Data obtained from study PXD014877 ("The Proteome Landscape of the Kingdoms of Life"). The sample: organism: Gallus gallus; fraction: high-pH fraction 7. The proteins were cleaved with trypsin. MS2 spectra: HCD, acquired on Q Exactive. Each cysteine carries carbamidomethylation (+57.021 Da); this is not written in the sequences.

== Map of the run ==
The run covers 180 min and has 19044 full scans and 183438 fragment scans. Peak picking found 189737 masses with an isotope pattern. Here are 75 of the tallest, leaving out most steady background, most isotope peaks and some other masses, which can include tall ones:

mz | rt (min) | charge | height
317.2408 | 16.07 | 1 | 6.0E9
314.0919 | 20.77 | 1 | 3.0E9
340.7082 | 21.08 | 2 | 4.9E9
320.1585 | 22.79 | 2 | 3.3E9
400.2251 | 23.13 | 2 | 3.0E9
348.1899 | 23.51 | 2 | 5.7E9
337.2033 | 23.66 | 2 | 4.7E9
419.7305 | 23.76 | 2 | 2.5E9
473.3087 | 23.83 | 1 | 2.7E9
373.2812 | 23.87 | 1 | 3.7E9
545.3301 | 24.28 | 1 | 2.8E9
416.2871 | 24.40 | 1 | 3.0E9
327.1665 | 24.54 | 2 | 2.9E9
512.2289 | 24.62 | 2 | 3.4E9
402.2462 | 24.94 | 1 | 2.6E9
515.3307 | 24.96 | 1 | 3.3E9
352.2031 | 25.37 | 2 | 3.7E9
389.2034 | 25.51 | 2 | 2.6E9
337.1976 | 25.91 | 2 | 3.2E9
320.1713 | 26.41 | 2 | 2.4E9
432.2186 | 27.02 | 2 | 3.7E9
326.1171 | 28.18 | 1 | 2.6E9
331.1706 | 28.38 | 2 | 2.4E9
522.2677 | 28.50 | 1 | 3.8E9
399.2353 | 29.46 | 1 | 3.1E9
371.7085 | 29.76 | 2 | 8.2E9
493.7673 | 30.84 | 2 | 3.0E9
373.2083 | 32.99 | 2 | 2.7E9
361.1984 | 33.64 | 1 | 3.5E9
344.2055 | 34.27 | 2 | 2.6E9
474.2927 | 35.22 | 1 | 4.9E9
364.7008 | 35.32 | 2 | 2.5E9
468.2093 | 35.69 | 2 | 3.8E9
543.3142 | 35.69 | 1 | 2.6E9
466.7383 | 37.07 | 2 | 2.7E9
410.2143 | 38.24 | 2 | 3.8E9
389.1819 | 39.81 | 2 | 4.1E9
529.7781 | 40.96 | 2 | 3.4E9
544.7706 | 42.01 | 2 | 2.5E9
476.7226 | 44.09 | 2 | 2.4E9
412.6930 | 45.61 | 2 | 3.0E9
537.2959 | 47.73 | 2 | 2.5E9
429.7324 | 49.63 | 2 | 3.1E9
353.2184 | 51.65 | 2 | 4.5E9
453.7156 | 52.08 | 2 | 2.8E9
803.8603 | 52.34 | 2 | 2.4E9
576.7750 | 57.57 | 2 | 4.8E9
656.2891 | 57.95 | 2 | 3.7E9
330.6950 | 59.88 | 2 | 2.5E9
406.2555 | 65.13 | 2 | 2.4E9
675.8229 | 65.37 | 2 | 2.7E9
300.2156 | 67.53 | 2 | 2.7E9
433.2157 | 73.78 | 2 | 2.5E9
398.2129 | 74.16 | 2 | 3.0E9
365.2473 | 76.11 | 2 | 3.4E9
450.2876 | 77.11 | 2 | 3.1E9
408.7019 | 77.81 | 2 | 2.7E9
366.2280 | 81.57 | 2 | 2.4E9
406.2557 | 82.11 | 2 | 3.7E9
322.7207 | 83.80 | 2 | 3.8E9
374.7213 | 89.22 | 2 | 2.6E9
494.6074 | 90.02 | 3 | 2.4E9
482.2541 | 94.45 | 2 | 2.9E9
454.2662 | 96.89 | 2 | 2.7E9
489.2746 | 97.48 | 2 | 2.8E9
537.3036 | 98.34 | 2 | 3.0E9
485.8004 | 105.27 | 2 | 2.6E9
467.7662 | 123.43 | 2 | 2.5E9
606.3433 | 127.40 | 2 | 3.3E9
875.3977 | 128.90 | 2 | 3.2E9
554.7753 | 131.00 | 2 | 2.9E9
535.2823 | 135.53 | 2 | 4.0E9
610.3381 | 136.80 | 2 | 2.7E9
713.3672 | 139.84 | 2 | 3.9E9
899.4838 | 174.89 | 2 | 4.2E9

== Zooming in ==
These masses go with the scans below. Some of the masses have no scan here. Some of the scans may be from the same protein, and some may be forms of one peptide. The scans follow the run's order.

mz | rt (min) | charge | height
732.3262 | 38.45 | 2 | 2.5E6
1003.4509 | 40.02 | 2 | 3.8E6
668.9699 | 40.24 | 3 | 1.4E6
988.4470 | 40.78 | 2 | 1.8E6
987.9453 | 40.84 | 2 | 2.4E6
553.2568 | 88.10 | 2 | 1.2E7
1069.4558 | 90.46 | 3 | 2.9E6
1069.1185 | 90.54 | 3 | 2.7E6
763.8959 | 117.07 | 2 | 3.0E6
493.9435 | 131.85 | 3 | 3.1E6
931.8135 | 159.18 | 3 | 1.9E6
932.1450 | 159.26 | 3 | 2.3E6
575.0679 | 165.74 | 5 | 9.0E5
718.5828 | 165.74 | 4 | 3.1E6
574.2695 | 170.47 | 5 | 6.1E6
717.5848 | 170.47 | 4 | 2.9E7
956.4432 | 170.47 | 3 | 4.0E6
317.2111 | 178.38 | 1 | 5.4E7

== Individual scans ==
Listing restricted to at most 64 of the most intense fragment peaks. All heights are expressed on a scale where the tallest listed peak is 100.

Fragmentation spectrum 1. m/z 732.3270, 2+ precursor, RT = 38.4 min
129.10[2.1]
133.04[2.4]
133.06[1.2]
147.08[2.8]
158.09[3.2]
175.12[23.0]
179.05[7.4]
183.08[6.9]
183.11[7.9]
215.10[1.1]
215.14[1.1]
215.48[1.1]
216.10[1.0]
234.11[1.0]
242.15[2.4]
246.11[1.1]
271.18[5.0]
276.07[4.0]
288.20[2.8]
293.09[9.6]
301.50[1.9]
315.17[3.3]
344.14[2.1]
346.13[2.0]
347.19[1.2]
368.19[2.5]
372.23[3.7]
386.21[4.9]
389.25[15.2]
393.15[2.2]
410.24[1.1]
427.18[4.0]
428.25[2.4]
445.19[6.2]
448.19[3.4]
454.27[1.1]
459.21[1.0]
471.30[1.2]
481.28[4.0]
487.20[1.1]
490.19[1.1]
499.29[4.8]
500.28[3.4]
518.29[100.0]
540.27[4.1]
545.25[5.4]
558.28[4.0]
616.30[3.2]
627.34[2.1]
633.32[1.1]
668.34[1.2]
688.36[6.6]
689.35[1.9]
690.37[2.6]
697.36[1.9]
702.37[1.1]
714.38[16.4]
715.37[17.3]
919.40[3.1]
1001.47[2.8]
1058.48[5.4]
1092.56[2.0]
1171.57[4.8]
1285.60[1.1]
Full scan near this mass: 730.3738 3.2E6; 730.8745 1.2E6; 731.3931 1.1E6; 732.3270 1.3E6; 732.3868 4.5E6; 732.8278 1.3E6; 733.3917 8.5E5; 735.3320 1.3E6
Peptide: KSEAEPSNSAGLNC (75%); else none of these (25%)
Source protein: Ubiquitin-conjugating enzyme E2 J1 (UBE2J1, A0A8V0XGC1), if the peptide is right
Peak labels: immonium C(cam) at 133.04, y1 at 179.05, y2-NH3 at 276.07, y2 at 293.09, b5 at 545.25, y9 at 919.40, b10 at 1001.47, b11 at 1058.48, b12 at 1171.57, b13 at 1285.60

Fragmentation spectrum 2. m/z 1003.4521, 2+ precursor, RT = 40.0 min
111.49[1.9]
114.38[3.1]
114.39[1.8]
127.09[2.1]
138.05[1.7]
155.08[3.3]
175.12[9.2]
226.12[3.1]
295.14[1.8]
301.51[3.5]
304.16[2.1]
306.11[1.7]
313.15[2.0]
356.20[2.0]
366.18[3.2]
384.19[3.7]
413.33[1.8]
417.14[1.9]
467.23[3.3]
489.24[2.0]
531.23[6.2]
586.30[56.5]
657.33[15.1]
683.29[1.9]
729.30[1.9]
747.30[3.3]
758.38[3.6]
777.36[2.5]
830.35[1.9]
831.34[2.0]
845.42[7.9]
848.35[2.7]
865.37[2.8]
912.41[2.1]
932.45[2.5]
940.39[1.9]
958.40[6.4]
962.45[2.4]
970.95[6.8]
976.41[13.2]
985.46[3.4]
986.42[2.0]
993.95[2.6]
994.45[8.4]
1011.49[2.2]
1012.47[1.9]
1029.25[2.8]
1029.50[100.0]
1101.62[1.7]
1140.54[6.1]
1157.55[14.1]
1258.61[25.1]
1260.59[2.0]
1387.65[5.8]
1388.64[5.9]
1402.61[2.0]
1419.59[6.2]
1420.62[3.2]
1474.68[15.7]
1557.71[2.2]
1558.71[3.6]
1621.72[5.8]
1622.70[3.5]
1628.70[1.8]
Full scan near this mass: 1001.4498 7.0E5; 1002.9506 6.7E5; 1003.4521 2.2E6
Peptide: GPASAM[+15.9949]SETQPSSTAPGQER at M+1 (99%)
Source protein: a variant or close relative of Ubiquitin-conjugating enzyme E2 J1 (UBE2J1, A0A8V0XGC1)
Peak labels: a2 at 127.09, b2 at 155.08, y1 at 175.12, b3 at 226.12, b4-H2O at 295.14, y2 at 304.16, internal-SAM[+15.9949] at 306.11, b4 at 313.15, a5 at 356.20, b5-H2O at 366.18, b5 at 384.19, b6-CH4SO at 467.23, y4 at 489.24, b6 at 531.23, y5 at 586.30, y6 at 657.33, b8 at 747.30, y7 at 758.38, y8 at 845.42, b9 at 848.35, b10-CH4SO at 912.41, y9 at 932.45, b10-H2O at 958.40, precursor-CH4SO^2 at 970.95, b10 at 976.41, precursor-H2O^2 at 993.95, precursor-NH3^2 at 994.45, y10-H2O at 1011.49, y10-NH3 at 1012.47, y10 at 1029.50, y11-NH3 at 1140.54, y11 at 1157.55, y12 at 1258.61, y13 at 1387.65, y13 M+1 at 1388.64, y14 at 1474.68, y15-CH4SO at 1557.71, y15-CH4SO M+1 at 1558.71, y15 at 1621.72

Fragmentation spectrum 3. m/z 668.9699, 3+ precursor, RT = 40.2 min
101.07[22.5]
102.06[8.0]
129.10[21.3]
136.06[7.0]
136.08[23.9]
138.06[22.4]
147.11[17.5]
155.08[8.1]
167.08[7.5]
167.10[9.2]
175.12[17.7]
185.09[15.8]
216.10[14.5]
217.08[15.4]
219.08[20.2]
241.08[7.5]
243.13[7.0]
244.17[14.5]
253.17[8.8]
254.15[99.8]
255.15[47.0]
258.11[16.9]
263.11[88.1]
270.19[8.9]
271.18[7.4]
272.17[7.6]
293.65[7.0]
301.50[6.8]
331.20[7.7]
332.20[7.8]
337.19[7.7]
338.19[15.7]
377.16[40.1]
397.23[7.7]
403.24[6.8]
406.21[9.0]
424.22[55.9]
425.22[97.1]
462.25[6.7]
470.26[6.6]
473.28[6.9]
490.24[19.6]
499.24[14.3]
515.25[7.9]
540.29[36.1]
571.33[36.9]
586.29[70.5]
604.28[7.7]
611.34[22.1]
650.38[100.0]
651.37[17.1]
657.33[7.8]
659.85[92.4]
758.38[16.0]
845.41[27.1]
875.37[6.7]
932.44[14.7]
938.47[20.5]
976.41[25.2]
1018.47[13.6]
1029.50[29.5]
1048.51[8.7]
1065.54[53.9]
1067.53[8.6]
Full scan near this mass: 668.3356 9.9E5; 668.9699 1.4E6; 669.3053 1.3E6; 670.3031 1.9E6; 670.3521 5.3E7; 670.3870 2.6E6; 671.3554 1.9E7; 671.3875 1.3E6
Peptide: GPASAM[+15.9949]SETQPSSTAPGQER (90%)
Source protein: a variant or close relative of Ubiquitin-conjugating enzyme E2 J1 (UBE2J1, A0A8V0XGC1)
Peak labels: immonium Q at 101.07, immonium E at 102.06, b2 at 155.08, y1 at 175.12, y5^2 at 293.65, y10^2 at 515.25, y5 at 586.29, y6 at 657.33, y7 at 758.38, y8 at 845.41, y9 at 932.44, b10 at 976.41, y10 at 1029.50

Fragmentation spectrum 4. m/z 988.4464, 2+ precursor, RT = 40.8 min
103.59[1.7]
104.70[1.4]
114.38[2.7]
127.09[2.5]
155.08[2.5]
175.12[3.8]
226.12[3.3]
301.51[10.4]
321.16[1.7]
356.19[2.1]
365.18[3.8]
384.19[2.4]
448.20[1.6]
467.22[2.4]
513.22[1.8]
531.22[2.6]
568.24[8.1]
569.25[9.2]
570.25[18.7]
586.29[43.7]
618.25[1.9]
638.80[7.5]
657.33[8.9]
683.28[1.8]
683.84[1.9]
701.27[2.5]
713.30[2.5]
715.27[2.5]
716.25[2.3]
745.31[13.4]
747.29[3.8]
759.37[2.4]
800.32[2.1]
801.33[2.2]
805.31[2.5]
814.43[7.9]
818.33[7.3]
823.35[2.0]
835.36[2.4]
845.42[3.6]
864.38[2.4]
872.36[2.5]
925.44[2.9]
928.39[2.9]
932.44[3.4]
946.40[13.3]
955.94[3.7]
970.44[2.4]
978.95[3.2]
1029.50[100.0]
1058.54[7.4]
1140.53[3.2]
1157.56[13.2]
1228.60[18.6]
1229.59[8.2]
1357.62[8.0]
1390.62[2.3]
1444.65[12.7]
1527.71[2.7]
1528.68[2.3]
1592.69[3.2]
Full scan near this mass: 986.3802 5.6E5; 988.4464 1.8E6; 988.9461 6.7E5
Peptide: GPASAM[+15.9949]SEAQPSSTAPGQER at M+1 (99%)
Source protein: Ubiquitin-conjugating enzyme E2 J1 (UBE2J1, A0A8V0XGC1)
Peak labels: a2 at 127.09, b2 at 155.08, y1 at 175.12, b3 at 226.12, a5 at 356.19, b5 at 384.19, b6-CH4SO at 467.22, b6-H2O at 513.22, b6 at 531.22, y5 at 586.29, b7 at 618.25, y6 at 657.33, b8 at 747.29, b9-H2O at 800.32, b9 at 818.33, y16-NH3^2 at 823.35, y8 at 845.42, b10-H2O at 928.39, y9 at 932.44, b10 at 946.40, precursor-CH4SO^2 at 955.94, precursor-H2O^2 at 978.95, y10 at 1029.50, y11-NH3 at 1140.53, y11 at 1157.56, y12 at 1228.60, y13 at 1357.62, y14 at 1444.65, y15-CH4SO at 1527.71

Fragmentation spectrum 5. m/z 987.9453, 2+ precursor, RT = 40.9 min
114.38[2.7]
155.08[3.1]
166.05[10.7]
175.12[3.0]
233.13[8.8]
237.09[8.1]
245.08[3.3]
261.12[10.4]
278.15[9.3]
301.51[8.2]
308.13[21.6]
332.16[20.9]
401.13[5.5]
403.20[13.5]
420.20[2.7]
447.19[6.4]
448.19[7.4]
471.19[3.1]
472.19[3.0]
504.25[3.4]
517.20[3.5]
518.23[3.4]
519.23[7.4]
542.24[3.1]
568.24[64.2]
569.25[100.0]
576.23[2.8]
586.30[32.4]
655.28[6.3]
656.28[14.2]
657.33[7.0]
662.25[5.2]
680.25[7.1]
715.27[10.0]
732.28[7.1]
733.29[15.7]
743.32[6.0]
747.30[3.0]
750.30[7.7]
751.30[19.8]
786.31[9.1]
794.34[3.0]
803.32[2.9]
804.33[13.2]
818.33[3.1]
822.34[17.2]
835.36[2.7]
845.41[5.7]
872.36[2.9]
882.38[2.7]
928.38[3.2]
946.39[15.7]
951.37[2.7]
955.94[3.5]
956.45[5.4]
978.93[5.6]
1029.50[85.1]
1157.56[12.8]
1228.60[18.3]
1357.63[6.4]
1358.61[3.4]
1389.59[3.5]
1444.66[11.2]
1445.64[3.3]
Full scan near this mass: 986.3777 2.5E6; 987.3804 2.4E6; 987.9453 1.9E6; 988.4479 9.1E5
Peptide: GPASAM[+15.9949]SEAQPSSTAPGQER (99%)
Source protein: Ubiquitin-conjugating enzyme E2 J1 (UBE2J1, A0A8V0XGC1)
Peak labels: b2 at 155.08, y1 at 175.12, y5 at 586.30, y6 at 657.33, b8 at 747.30, b9 at 818.33, y8 at 845.41, b10-H2O at 928.38, b10 at 946.39, precursor-CH4SO^2 at 955.94, precursor-CH4SO^2 M+1 at 956.45, precursor-H2O^2 at 978.93, y10 at 1029.50, y11 at 1157.56, y12 at 1228.60, y13 at 1357.63, b15 at 1389.59, y14 at 1444.66

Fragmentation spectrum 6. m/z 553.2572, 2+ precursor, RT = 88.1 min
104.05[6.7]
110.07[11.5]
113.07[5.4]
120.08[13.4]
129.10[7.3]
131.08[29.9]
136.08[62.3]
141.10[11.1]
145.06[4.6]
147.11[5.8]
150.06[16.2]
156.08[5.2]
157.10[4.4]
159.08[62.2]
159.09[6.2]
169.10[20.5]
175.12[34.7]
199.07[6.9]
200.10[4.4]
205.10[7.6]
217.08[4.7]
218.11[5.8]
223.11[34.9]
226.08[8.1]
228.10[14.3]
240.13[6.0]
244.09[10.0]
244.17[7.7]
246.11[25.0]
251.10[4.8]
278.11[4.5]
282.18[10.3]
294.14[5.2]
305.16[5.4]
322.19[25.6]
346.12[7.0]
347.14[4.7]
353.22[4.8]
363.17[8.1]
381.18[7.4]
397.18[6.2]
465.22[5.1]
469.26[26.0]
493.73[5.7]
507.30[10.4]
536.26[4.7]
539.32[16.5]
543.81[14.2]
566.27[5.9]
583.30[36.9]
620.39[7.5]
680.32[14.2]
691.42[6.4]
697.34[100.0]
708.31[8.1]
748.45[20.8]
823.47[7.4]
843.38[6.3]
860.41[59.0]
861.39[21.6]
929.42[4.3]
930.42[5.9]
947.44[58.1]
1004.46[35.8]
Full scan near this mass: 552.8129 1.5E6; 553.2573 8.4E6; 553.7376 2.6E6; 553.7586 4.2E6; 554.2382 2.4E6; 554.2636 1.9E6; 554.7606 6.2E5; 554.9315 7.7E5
Peptide: TGSYNNFFR (99%)
Source protein: Serine/threonine-protein phosphatase 2A 55 kDa regulatory subunit B alpha isoform (PPP2R2A, P63151, Homo sapiens) (or a close relative)
Peak labels: immonium F at 120.08, a2 at 131.08, immonium Y at 136.08, internal-GS at 145.06, b2 at 159.08, y1 at 175.12, a3 at 218.11, internal-SY-CO at 223.11, b3-H2O at 228.10, b3 at 246.11, internal-SY at 251.10, internal-YN at 278.11, y2-NH3 at 305.16, y2 at 322.19, y7-H2O^2 at 465.22, y3 at 469.26, y8-H2O^2 at 493.73, y4-NH3 at 566.27, y4 at 583.30, y5-NH3 at 680.32, y5 at 697.34, y6-NH3 at 843.38, y6 at 860.41, y7-H2O at 929.42, y7 at 947.44, y8 at 1004.46

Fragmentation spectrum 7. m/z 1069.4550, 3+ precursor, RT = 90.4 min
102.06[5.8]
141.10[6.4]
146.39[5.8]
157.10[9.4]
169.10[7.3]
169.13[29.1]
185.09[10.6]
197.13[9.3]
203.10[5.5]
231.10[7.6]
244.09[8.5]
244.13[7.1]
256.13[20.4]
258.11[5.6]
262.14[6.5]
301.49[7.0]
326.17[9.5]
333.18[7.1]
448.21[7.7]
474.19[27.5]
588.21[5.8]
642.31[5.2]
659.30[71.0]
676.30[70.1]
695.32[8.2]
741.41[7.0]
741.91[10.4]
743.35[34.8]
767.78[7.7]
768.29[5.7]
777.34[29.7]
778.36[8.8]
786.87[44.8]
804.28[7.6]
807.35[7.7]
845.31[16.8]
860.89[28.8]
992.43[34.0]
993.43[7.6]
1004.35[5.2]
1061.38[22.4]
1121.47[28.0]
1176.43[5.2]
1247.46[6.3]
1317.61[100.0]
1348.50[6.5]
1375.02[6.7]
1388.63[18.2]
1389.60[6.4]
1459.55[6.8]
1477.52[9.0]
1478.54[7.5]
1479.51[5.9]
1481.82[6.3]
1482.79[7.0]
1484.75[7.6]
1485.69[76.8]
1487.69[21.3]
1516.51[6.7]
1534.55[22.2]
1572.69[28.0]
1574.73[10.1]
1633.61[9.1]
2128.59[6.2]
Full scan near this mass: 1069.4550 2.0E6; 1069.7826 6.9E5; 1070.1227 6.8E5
Peptide: TEQDPNCSETDAEGVSPAPVESQTPMDADK at M+1 (99%)
Source protein: PBX/knotted 1 homeobox 1 (PKNOX1, E1BYI1)
Peak labels: immonium E at 102.06, internal-PA-CO at 141.10, internal-GV at 157.10, internal-PA at 169.10, internal-PV-CO at 169.13, internal-SP at 185.09, internal-PV at 197.13, a2 at 203.10, b2 at 231.10, internal-QD at 244.09, y2-H2O at 244.13, internal-SPA at 256.13, internal-EQ at 258.11, y2 at 262.14, internal-PVE at 326.17, y3 at 333.18, y4 at 448.21, b4 at 474.19, internal-PNCSE at 588.21, internal-PVESQT at 642.31, y12^2 at 659.30, y6 at 676.30, y14^2 at 743.35, y7 at 777.34, y15-NH3^2 at 778.36, y15^2 at 786.87, b7 at 845.31, y9 at 992.43, b9 at 1061.38, y10 at 1121.47, y12 at 1317.61, b12 at 1348.50, y13 at 1388.63, b13-H2O at 1459.55, b13 at 1477.52, y14 at 1485.69, b14 at 1534.55, y15 at 1572.69, b15 at 1633.61

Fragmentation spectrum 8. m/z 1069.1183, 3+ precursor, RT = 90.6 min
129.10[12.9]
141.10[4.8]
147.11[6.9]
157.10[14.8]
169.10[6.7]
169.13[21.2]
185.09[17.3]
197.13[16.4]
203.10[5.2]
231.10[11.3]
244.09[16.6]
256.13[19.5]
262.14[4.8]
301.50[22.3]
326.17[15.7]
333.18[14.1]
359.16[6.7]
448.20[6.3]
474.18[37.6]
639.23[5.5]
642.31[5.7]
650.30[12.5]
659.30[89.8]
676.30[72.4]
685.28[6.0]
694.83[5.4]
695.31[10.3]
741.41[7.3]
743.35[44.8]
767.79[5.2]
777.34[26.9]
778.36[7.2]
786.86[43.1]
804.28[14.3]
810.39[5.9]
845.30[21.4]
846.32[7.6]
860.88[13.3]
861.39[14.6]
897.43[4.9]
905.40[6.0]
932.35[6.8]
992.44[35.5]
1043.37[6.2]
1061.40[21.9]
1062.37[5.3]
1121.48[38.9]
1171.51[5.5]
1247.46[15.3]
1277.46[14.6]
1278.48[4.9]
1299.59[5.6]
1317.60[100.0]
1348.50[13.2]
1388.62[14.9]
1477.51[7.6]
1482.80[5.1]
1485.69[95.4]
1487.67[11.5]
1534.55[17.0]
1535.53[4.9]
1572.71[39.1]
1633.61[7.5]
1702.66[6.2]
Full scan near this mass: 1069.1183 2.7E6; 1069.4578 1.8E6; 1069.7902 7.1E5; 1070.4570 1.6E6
Peptide: TEQDPNCSETDAEGVSPAPVESQTPMDADK (99%)
Source protein: PBX/knotted 1 homeobox 1 (PKNOX1, E1BYI1)
Peak labels: y1-H2O at 129.10, internal-PA-CO at 141.10, y1 at 147.11, internal-GV at 157.10, internal-PA at 169.10, internal-PV-CO at 169.13, internal-SP at 185.09, internal-PV at 197.13, a2 at 203.10, b2 at 231.10, internal-QD at 244.09, internal-SPA at 256.13, y2 at 262.14, internal-PVE at 326.17, y3 at 333.18, b3 at 359.16, y4 at 448.20, b4 at 474.18, internal-PVESQT at 642.31, y12-H2O^2 at 650.30, y12^2 at 659.30, y6 at 676.30, b6 at 685.28, y13^2 at 694.83, y14^2 at 743.35, y7 at 777.34, y15-NH3^2 at 778.36, y15^2 at 786.86, b7 at 845.30, y8 at 905.40, b8 at 932.35, y9 at 992.44, b9-H2O at 1043.37, b9 at 1061.40, y10 at 1121.48, b11 at 1277.46, y12-H2O at 1299.59, y12 at 1317.60, b12 at 1348.50, y13 at 1388.62, y14 at 1485.69, b14 at 1534.55, y15 at 1572.71, b15 at 1633.61, b16-H2O at 1702.66

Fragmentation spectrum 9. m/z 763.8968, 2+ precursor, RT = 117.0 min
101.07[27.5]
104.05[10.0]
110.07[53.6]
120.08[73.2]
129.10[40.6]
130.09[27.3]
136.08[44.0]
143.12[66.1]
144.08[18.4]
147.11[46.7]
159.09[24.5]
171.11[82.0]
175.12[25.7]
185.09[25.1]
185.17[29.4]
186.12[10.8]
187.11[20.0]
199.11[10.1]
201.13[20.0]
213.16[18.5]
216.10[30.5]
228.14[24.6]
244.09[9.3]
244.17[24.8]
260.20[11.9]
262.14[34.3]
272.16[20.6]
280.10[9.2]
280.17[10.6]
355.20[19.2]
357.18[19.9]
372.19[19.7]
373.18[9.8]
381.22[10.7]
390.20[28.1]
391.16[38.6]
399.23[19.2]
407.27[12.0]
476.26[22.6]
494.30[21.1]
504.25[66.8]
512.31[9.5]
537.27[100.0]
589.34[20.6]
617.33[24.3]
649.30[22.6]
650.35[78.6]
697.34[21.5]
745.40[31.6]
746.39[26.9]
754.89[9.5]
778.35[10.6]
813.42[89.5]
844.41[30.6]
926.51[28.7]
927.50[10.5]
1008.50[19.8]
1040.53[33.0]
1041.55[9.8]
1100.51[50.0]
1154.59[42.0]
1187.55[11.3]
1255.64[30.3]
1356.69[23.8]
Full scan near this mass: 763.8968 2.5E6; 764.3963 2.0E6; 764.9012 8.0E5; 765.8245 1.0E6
Peptide: VATTNNLYIFQDK (99%)
Source protein: Serine/threonine-protein phosphatase 2A 55 kDa regulatory subunit B alpha isoform (PPP2R2A, P63151, Homo sapiens)
Peak labels: immonium Q at 101.07, immonium F at 120.08, y1-H2O at 129.10, y1-NH3 at 130.09, immonium Y at 136.08, a2 at 143.12, y1 at 147.11, b2 at 171.11, internal-TN at 216.10, internal-NL at 228.14, internal-QD at 244.09, a3 at 244.17, y2 at 262.14, b3 at 272.16, b4-H2O at 355.20, y3-H2O at 372.19, y3-NH3 at 373.18, y3 at 390.20, internal-IFQD at 504.25, y4 at 537.27, y5 at 650.35, b7-NH3 at 697.34, precursor-H2O^2 at 754.89, y6 at 813.42, y7 at 926.51, y8 at 1040.53, y9 at 1154.59, y10 at 1255.64, y11 at 1356.69

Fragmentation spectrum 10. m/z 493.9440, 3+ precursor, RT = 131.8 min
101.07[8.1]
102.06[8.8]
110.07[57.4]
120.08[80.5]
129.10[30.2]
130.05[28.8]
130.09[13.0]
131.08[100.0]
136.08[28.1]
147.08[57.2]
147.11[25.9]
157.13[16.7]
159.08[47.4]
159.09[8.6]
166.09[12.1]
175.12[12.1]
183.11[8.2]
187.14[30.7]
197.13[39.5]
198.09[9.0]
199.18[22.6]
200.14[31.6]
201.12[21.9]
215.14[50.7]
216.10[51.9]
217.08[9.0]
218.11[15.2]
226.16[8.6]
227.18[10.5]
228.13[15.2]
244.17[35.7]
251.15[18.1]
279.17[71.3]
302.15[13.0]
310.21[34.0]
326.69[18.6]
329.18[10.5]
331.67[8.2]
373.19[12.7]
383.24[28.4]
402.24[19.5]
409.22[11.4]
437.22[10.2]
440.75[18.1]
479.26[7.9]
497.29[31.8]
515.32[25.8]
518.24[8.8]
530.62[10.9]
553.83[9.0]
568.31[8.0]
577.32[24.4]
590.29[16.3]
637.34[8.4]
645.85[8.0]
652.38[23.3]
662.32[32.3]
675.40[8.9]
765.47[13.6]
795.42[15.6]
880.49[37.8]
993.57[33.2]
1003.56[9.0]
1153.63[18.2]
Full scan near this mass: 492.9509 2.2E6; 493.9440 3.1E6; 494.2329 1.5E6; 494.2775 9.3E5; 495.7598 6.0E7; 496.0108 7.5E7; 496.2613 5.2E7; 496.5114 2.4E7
Peptide: SATNILDIHISAPK (99%)
Source protein: Rho GTPase-activating protein 29 (ARHGAP29, A0A8V0ZNV1)
Peak labels: immonium H at 110.07, y1-H2O at 129.10, y1-NH3 at 130.09, a2 at 131.08, y1 at 147.11, b2 at 159.08, y2-H2O at 226.16, y2 at 244.17, y6^2 at 326.69, internal-TNI at 329.18, y7^2 at 383.24, y4 at 402.24, internal-HISA at 409.22, y8^2 at 440.75, internal-LDIH at 479.26, y9^2 at 497.29, y5 at 515.32, y10^2 at 553.83, y6 at 652.38, y7 at 765.47, y8 at 880.49, y9 at 993.57

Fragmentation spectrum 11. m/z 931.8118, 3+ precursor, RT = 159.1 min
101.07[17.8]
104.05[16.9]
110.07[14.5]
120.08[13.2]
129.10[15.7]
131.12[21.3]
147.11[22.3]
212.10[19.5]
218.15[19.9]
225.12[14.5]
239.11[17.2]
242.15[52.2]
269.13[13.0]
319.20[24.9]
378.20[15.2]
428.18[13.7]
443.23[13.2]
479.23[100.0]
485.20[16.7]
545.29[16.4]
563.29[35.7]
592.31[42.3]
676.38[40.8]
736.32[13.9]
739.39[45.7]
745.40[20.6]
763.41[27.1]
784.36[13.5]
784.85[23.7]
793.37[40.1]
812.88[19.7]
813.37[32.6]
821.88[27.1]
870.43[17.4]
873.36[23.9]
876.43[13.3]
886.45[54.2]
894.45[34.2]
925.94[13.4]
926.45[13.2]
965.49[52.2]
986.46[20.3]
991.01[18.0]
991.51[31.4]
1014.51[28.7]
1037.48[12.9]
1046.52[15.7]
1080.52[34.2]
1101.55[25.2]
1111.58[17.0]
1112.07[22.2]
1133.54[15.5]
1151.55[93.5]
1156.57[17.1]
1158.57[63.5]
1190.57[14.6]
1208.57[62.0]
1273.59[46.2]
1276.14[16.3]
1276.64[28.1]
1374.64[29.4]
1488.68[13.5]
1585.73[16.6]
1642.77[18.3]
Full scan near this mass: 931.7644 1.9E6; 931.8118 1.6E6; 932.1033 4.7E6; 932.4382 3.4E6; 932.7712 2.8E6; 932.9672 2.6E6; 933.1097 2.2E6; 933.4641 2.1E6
Peptide: IQNSQLQLQLNQDLGILHQDDGSSK at M+1 (90%)
Source protein: PBX/knotted 1 homeobox 1 (PKNOX1, E1BYI1)
Peak labels: immonium Q at 101.07, immonium H at 110.07, y1-H2O at 129.10, y1 at 147.11, b2-NH3 at 225.12, b2 at 242.15, y4 at 378.20, y8-H2O^2 at 428.18, b4 at 443.23, y7 at 736.32, y16^2 at 870.43, y8 at 873.36, y17-NH3^2 at 925.94, y9 at 986.46, y18^2 at 991.01, y18^2 M+1 at 991.51, y19-NH3^2 at 1046.52, y20^2 at 1111.58, y11 at 1156.57, y23^2 at 1276.14, y23^2 M+1 at 1276.64

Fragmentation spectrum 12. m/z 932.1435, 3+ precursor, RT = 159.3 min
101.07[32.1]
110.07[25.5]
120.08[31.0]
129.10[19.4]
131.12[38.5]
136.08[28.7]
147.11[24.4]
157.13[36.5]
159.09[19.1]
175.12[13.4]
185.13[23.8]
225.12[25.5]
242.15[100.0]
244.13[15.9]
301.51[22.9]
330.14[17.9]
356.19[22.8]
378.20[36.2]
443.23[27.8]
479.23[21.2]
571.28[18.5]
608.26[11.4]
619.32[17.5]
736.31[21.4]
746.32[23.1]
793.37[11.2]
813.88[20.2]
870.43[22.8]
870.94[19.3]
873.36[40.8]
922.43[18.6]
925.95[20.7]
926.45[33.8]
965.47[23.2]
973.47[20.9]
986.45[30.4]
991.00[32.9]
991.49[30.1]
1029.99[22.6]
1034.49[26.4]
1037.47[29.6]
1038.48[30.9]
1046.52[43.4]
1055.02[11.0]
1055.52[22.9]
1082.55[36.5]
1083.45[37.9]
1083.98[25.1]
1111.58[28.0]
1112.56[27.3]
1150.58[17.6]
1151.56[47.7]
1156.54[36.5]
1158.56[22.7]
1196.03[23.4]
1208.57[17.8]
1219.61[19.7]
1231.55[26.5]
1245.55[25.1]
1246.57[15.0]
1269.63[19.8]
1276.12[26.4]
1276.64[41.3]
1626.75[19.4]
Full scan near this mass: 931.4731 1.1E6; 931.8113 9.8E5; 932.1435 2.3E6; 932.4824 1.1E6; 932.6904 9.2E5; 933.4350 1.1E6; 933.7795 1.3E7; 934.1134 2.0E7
Peptide: IQNSQLQLQLNQDLGILHQDDGSSK at M+2 (75%); else IQNSQLQ[+0.9840]LQLNQDLGILHQDDGSSK at M+1 (10%); else IQNSQLQLQ[+0.9840]LNQDLGILHQDDGSSK at M+1 (5%)
Deamidation and a 13C precursor both add about 1 Da.
Source protein: PBX/knotted 1 homeobox 1 (PKNOX1, E1BYI1)
Peak labels under the best match: immonium Q at 101.07, immonium H at 110.07, y1-H2O at 129.10, y1 at 147.11, b2-NH3 at 225.12, b2 at 242.15, internal-QNS at 330.14, b3 at 356.19, y4 at 378.20, b4 at 443.23, b5 at 571.28, y6 at 608.26, y7 at 736.31, y15^2 at 813.88, y16^2 at 870.43, y8 at 873.36, y17-NH3^2 at 925.95, y17-NH3^2 M+1 at 926.45, y9 at 986.45, y18^2 at 991.00, y19-NH3^2 at 1046.52, y19^2 at 1055.02, y19^2 M+1 at 1055.52, y20^2 at 1111.58, b20^2 at 1150.58, y11 at 1156.54, y12 at 1269.63, y23^2 at 1276.12, y15 at 1626.75

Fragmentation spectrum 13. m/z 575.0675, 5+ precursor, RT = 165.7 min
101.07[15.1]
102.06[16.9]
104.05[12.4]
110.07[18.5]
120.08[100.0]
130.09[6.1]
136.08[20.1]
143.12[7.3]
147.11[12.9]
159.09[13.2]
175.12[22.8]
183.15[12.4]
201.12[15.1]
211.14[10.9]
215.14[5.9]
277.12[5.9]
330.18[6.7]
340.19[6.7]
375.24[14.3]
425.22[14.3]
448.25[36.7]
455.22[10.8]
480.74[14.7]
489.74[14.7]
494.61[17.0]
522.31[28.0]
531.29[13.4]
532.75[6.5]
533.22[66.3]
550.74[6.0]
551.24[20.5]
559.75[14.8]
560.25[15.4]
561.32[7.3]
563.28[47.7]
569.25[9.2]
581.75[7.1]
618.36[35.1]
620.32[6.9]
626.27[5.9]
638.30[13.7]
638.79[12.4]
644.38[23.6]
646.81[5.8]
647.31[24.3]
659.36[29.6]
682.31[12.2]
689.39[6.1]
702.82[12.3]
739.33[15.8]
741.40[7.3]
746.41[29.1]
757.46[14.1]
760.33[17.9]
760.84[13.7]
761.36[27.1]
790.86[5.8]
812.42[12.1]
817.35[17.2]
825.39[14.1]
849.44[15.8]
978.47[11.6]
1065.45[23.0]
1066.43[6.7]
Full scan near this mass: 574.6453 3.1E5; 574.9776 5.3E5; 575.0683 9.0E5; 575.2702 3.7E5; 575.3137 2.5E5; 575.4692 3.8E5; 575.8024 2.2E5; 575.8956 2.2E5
Peptide: DPTDHYHAQPLEDNLFEW[+3.9949]HFTVR (90%)
Source protein: Ubiquitin-conjugating enzyme E2 J1 (UBE2J1, A0A8V0XGC1)
Peak labels: immonium Q at 101.07, immonium E at 102.06, immonium H at 110.07, immonium F at 120.08, immonium Y at 136.08, immonium W at 159.09, y1 at 175.12, internal-PL-CO at 183.15, internal-TV at 201.12, internal-PL at 211.14, internal-FE at 277.12, y5^2 at 330.18, internal-PLE at 340.19, y3 at 375.24, y6^2 at 425.22, internal-PLED at 455.22, y7-H2O^2 at 480.74, y7^2 at 489.74, y4 at 522.31, b9^2 at 533.22, y8^2 at 563.28, b10^2 at 581.75, b11^2 at 638.30, y5 at 659.36, b12^2 at 702.82, b13^2 at 760.33, b14^2 at 817.35, y6 at 849.44, b9 at 1065.45

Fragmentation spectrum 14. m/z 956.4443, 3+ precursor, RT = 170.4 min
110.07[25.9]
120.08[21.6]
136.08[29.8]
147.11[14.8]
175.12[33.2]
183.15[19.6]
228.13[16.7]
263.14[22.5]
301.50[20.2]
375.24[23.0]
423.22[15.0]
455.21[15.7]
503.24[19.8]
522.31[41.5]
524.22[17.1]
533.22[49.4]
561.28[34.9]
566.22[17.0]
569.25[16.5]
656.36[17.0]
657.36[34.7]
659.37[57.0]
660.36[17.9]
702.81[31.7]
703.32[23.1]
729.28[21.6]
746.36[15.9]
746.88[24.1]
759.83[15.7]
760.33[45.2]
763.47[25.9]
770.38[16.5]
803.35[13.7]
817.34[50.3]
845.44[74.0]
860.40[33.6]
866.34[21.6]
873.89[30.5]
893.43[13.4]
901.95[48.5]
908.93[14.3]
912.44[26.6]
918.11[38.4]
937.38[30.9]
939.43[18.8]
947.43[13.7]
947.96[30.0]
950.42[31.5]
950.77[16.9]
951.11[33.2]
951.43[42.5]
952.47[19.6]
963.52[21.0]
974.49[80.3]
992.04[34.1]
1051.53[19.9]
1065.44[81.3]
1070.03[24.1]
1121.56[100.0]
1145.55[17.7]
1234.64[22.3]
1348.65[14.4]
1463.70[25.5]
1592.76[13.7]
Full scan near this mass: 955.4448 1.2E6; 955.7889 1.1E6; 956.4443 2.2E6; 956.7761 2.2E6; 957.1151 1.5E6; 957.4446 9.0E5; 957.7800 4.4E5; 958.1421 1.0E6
Relative to scan 13, this peptide measures about 3.99 Da lighter. Recurring here: scan 13's b9^2, b12^2, b13^2, b14^2, y1, y3, y4 and y5. Moved by the same mass, divided by the ion's charge: scan 13's y6 to 845.44, y6^2 to 423.22, y8^2 to 561.28.
Peptide: DPTDHYHAQPLEDNLFEWHFTVR (99%)
Source protein: Ubiquitin-conjugating enzyme E2 J1 (UBE2J1, A0A8V0XGC1)
Peak labels: immonium H at 110.07, immonium F at 120.08, immonium Y at 136.08, y1 at 175.12, internal-NL at 228.13, y3 at 375.24, y6^2 at 423.22, internal-PLED at 455.21, y4 at 522.31, b9-H2O^2 at 524.22, b9^2 at 533.22, y8^2 at 561.28, b5 at 566.22, internal-PLEDN at 569.25, y5 at 659.37, b12^2 at 702.81, b6 at 729.28, b13^2 at 760.33, b14^2 at 817.34, y6 at 845.44, b7 at 866.34, b15^2 at 873.89, y14-NH3^2 at 893.43, y14^2 at 901.95, b8 at 937.38, b16^2 at 947.43, precursor-NH3^3 at 950.77, precursor-NH3^3 M+1 at 951.11, y7 at 974.49, b9 at 1065.44, y17^2 at 1070.03, y8 at 1121.56, y9 at 1234.64, y11 at 1463.70, y12 at 1592.76

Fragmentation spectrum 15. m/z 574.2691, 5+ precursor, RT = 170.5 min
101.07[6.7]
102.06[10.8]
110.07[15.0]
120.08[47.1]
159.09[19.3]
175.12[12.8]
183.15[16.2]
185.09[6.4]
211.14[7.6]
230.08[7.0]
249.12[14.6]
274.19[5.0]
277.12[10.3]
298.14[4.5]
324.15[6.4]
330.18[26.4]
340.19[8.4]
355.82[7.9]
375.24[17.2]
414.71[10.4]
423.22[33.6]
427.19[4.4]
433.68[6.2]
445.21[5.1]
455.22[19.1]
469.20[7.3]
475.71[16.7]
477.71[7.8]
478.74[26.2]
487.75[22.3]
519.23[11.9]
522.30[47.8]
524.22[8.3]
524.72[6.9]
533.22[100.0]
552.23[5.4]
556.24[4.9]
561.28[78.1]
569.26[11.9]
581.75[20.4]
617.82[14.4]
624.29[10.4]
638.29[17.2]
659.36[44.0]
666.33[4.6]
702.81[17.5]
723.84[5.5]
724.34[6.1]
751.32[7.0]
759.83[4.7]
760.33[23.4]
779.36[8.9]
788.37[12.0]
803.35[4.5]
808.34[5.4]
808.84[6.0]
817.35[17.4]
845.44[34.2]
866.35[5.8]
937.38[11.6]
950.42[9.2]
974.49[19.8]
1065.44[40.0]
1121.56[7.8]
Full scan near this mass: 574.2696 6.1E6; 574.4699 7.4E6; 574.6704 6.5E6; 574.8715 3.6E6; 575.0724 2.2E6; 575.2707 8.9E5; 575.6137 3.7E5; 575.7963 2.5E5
Same neutral mass as scan 14, at another charge and at about the same time. Recurring here: that scan's y3, y4, y5, y6, y6^2, y7, y8 and y8^2.
Peptide: DPTDHYHAQPLEDNLFEWHFTVR (99%)
Source protein: Ubiquitin-conjugating enzyme E2 J1 (UBE2J1, A0A8V0XGC1)
Peak labels: immonium Q at 101.07, immonium E at 102.06, immonium H at 110.07, immonium F at 120.08, immonium W at 159.09, y1 at 175.12, internal-PL-CO at 183.15, a2 at 185.09, internal-PL at 211.14, internal-DN at 230.08, internal-FT at 249.12, y2 at 274.19, internal-FE at 277.12, internal-WH at 324.15, y5^2 at 330.18, internal-PLE at 340.19, b9^3 at 355.82, y3 at 375.24, y6-NH3^2 at 414.71, y6^2 at 423.22, b7^2 at 433.68, internal-PLED at 455.22, b8^2 at 469.20, y7-H2O^2 at 478.74, y7^2 at 487.75, y4 at 522.30, b9-H2O^2 at 524.22, b9-NH3^2 at 524.72, b9^2 at 533.22, y8^2 at 561.28, internal-PLEDN at 569.26, b10^2 at 581.75, y9^2 at 617.82, b11^2 at 638.29, y5 at 659.36, y10-NH3^2 at 666.33, b12^2 at 702.81, y11-NH3^2 at 723.84, y11-NH3^2 M+1 at 724.34, b13-H2O^2 at 751.32, b13^2 at 760.33, y12-NH3^2 at 788.37, b14-H2O^2 at 808.34, b14-H2O^2 M+1 at 808.84, b14^2 at 817.35, y6 at 845.44, b8 at 937.38, y7 at 974.49, b9 at 1065.44, y8 at 1121.56

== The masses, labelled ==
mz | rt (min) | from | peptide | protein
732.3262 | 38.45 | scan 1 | KSEAEPSNSAGLNC (uncertain) | UBE2J1, if the peptide is right
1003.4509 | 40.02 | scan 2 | GPASAM[+15.9949]SETQPSSTAPGQER at M+1 | a variant or close relative of UBE2J1
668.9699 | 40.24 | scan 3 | GPASAM[+15.9949]SETQPSSTAPGQER | a variant or close relative of UBE2J1
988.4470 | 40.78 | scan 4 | GPASAM[+15.9949]SEAQPSSTAPGQER at M+1 | UBE2J1
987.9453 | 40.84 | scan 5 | GPASAM[+15.9949]SEAQPSSTAPGQER | UBE2J1
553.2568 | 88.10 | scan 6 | TGSYNNFFR | PPP2R2A (or a close relative)
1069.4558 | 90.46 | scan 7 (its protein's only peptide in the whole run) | TEQDPNCSETDAEGVSPAPVESQTPMDADK at M+1 | PKNOX1 (rests on one peptide)
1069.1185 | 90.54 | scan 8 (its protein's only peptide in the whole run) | TEQDPNCSETDAEGVSPAPVESQTPMDADK | PKNOX1 (rests on one peptide)
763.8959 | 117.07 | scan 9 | VATTNNLYIFQDK | PPP2R2A
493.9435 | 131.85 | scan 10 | SATNILDIHISAPK | ARHGAP29
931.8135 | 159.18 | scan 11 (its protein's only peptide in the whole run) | IQNSQLQLQLNQDLGILHQDDGSSK at M+1 | PKNOX1 (rests on one peptide)
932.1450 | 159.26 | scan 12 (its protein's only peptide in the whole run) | IQNSQLQLQLNQDLGILHQDDGSSK at M+2 (uncertain) | PKNOX1 (rests on one peptide)
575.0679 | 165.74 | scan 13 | DPTDHYHAQPLEDNLFEW[+3.9949]HFTVR | UBE2J1
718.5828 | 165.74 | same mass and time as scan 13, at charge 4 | DPTDHYHAQPLEDNLFEW[+3.9949]HFTVR | UBE2J1
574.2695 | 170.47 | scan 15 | DPTDHYHAQPLEDNLFEWHFTVR | UBE2J1
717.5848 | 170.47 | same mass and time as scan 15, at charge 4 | DPTDHYHAQPLEDNLFEWHFTVR | UBE2J1
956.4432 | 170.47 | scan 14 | DPTDHYHAQPLEDNLFEWHFTVR | UBE2J1
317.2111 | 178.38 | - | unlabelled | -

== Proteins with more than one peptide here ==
- Scans 2, 3, 4, 5, 13, 14 and 15: 3 peptides of Ubiquitin-conjugating enzyme E2 J1 (UBE2J1, A0A8V0XGC1) or of its close relatives. Scan 1 may belong here too.
- Scans 6 and 9: 2 peptides of Serine/threonine-protein phosphatase 2A 55 kDa regulatory subunit B alpha isoform (PPP2R2A, P63151, Homo sapiens). These scans cover residues 359-367 and 433-445 of its 447 residues. 1 of the peptides could also come from a close relative.
- Scans 7, 8, 11 and 12: 2 peptides of PBX/knotted 1 homeobox 1 (PKNOX1, E1BYI1). These scans cover residues 26-55 and 236-260 of its 436 residues.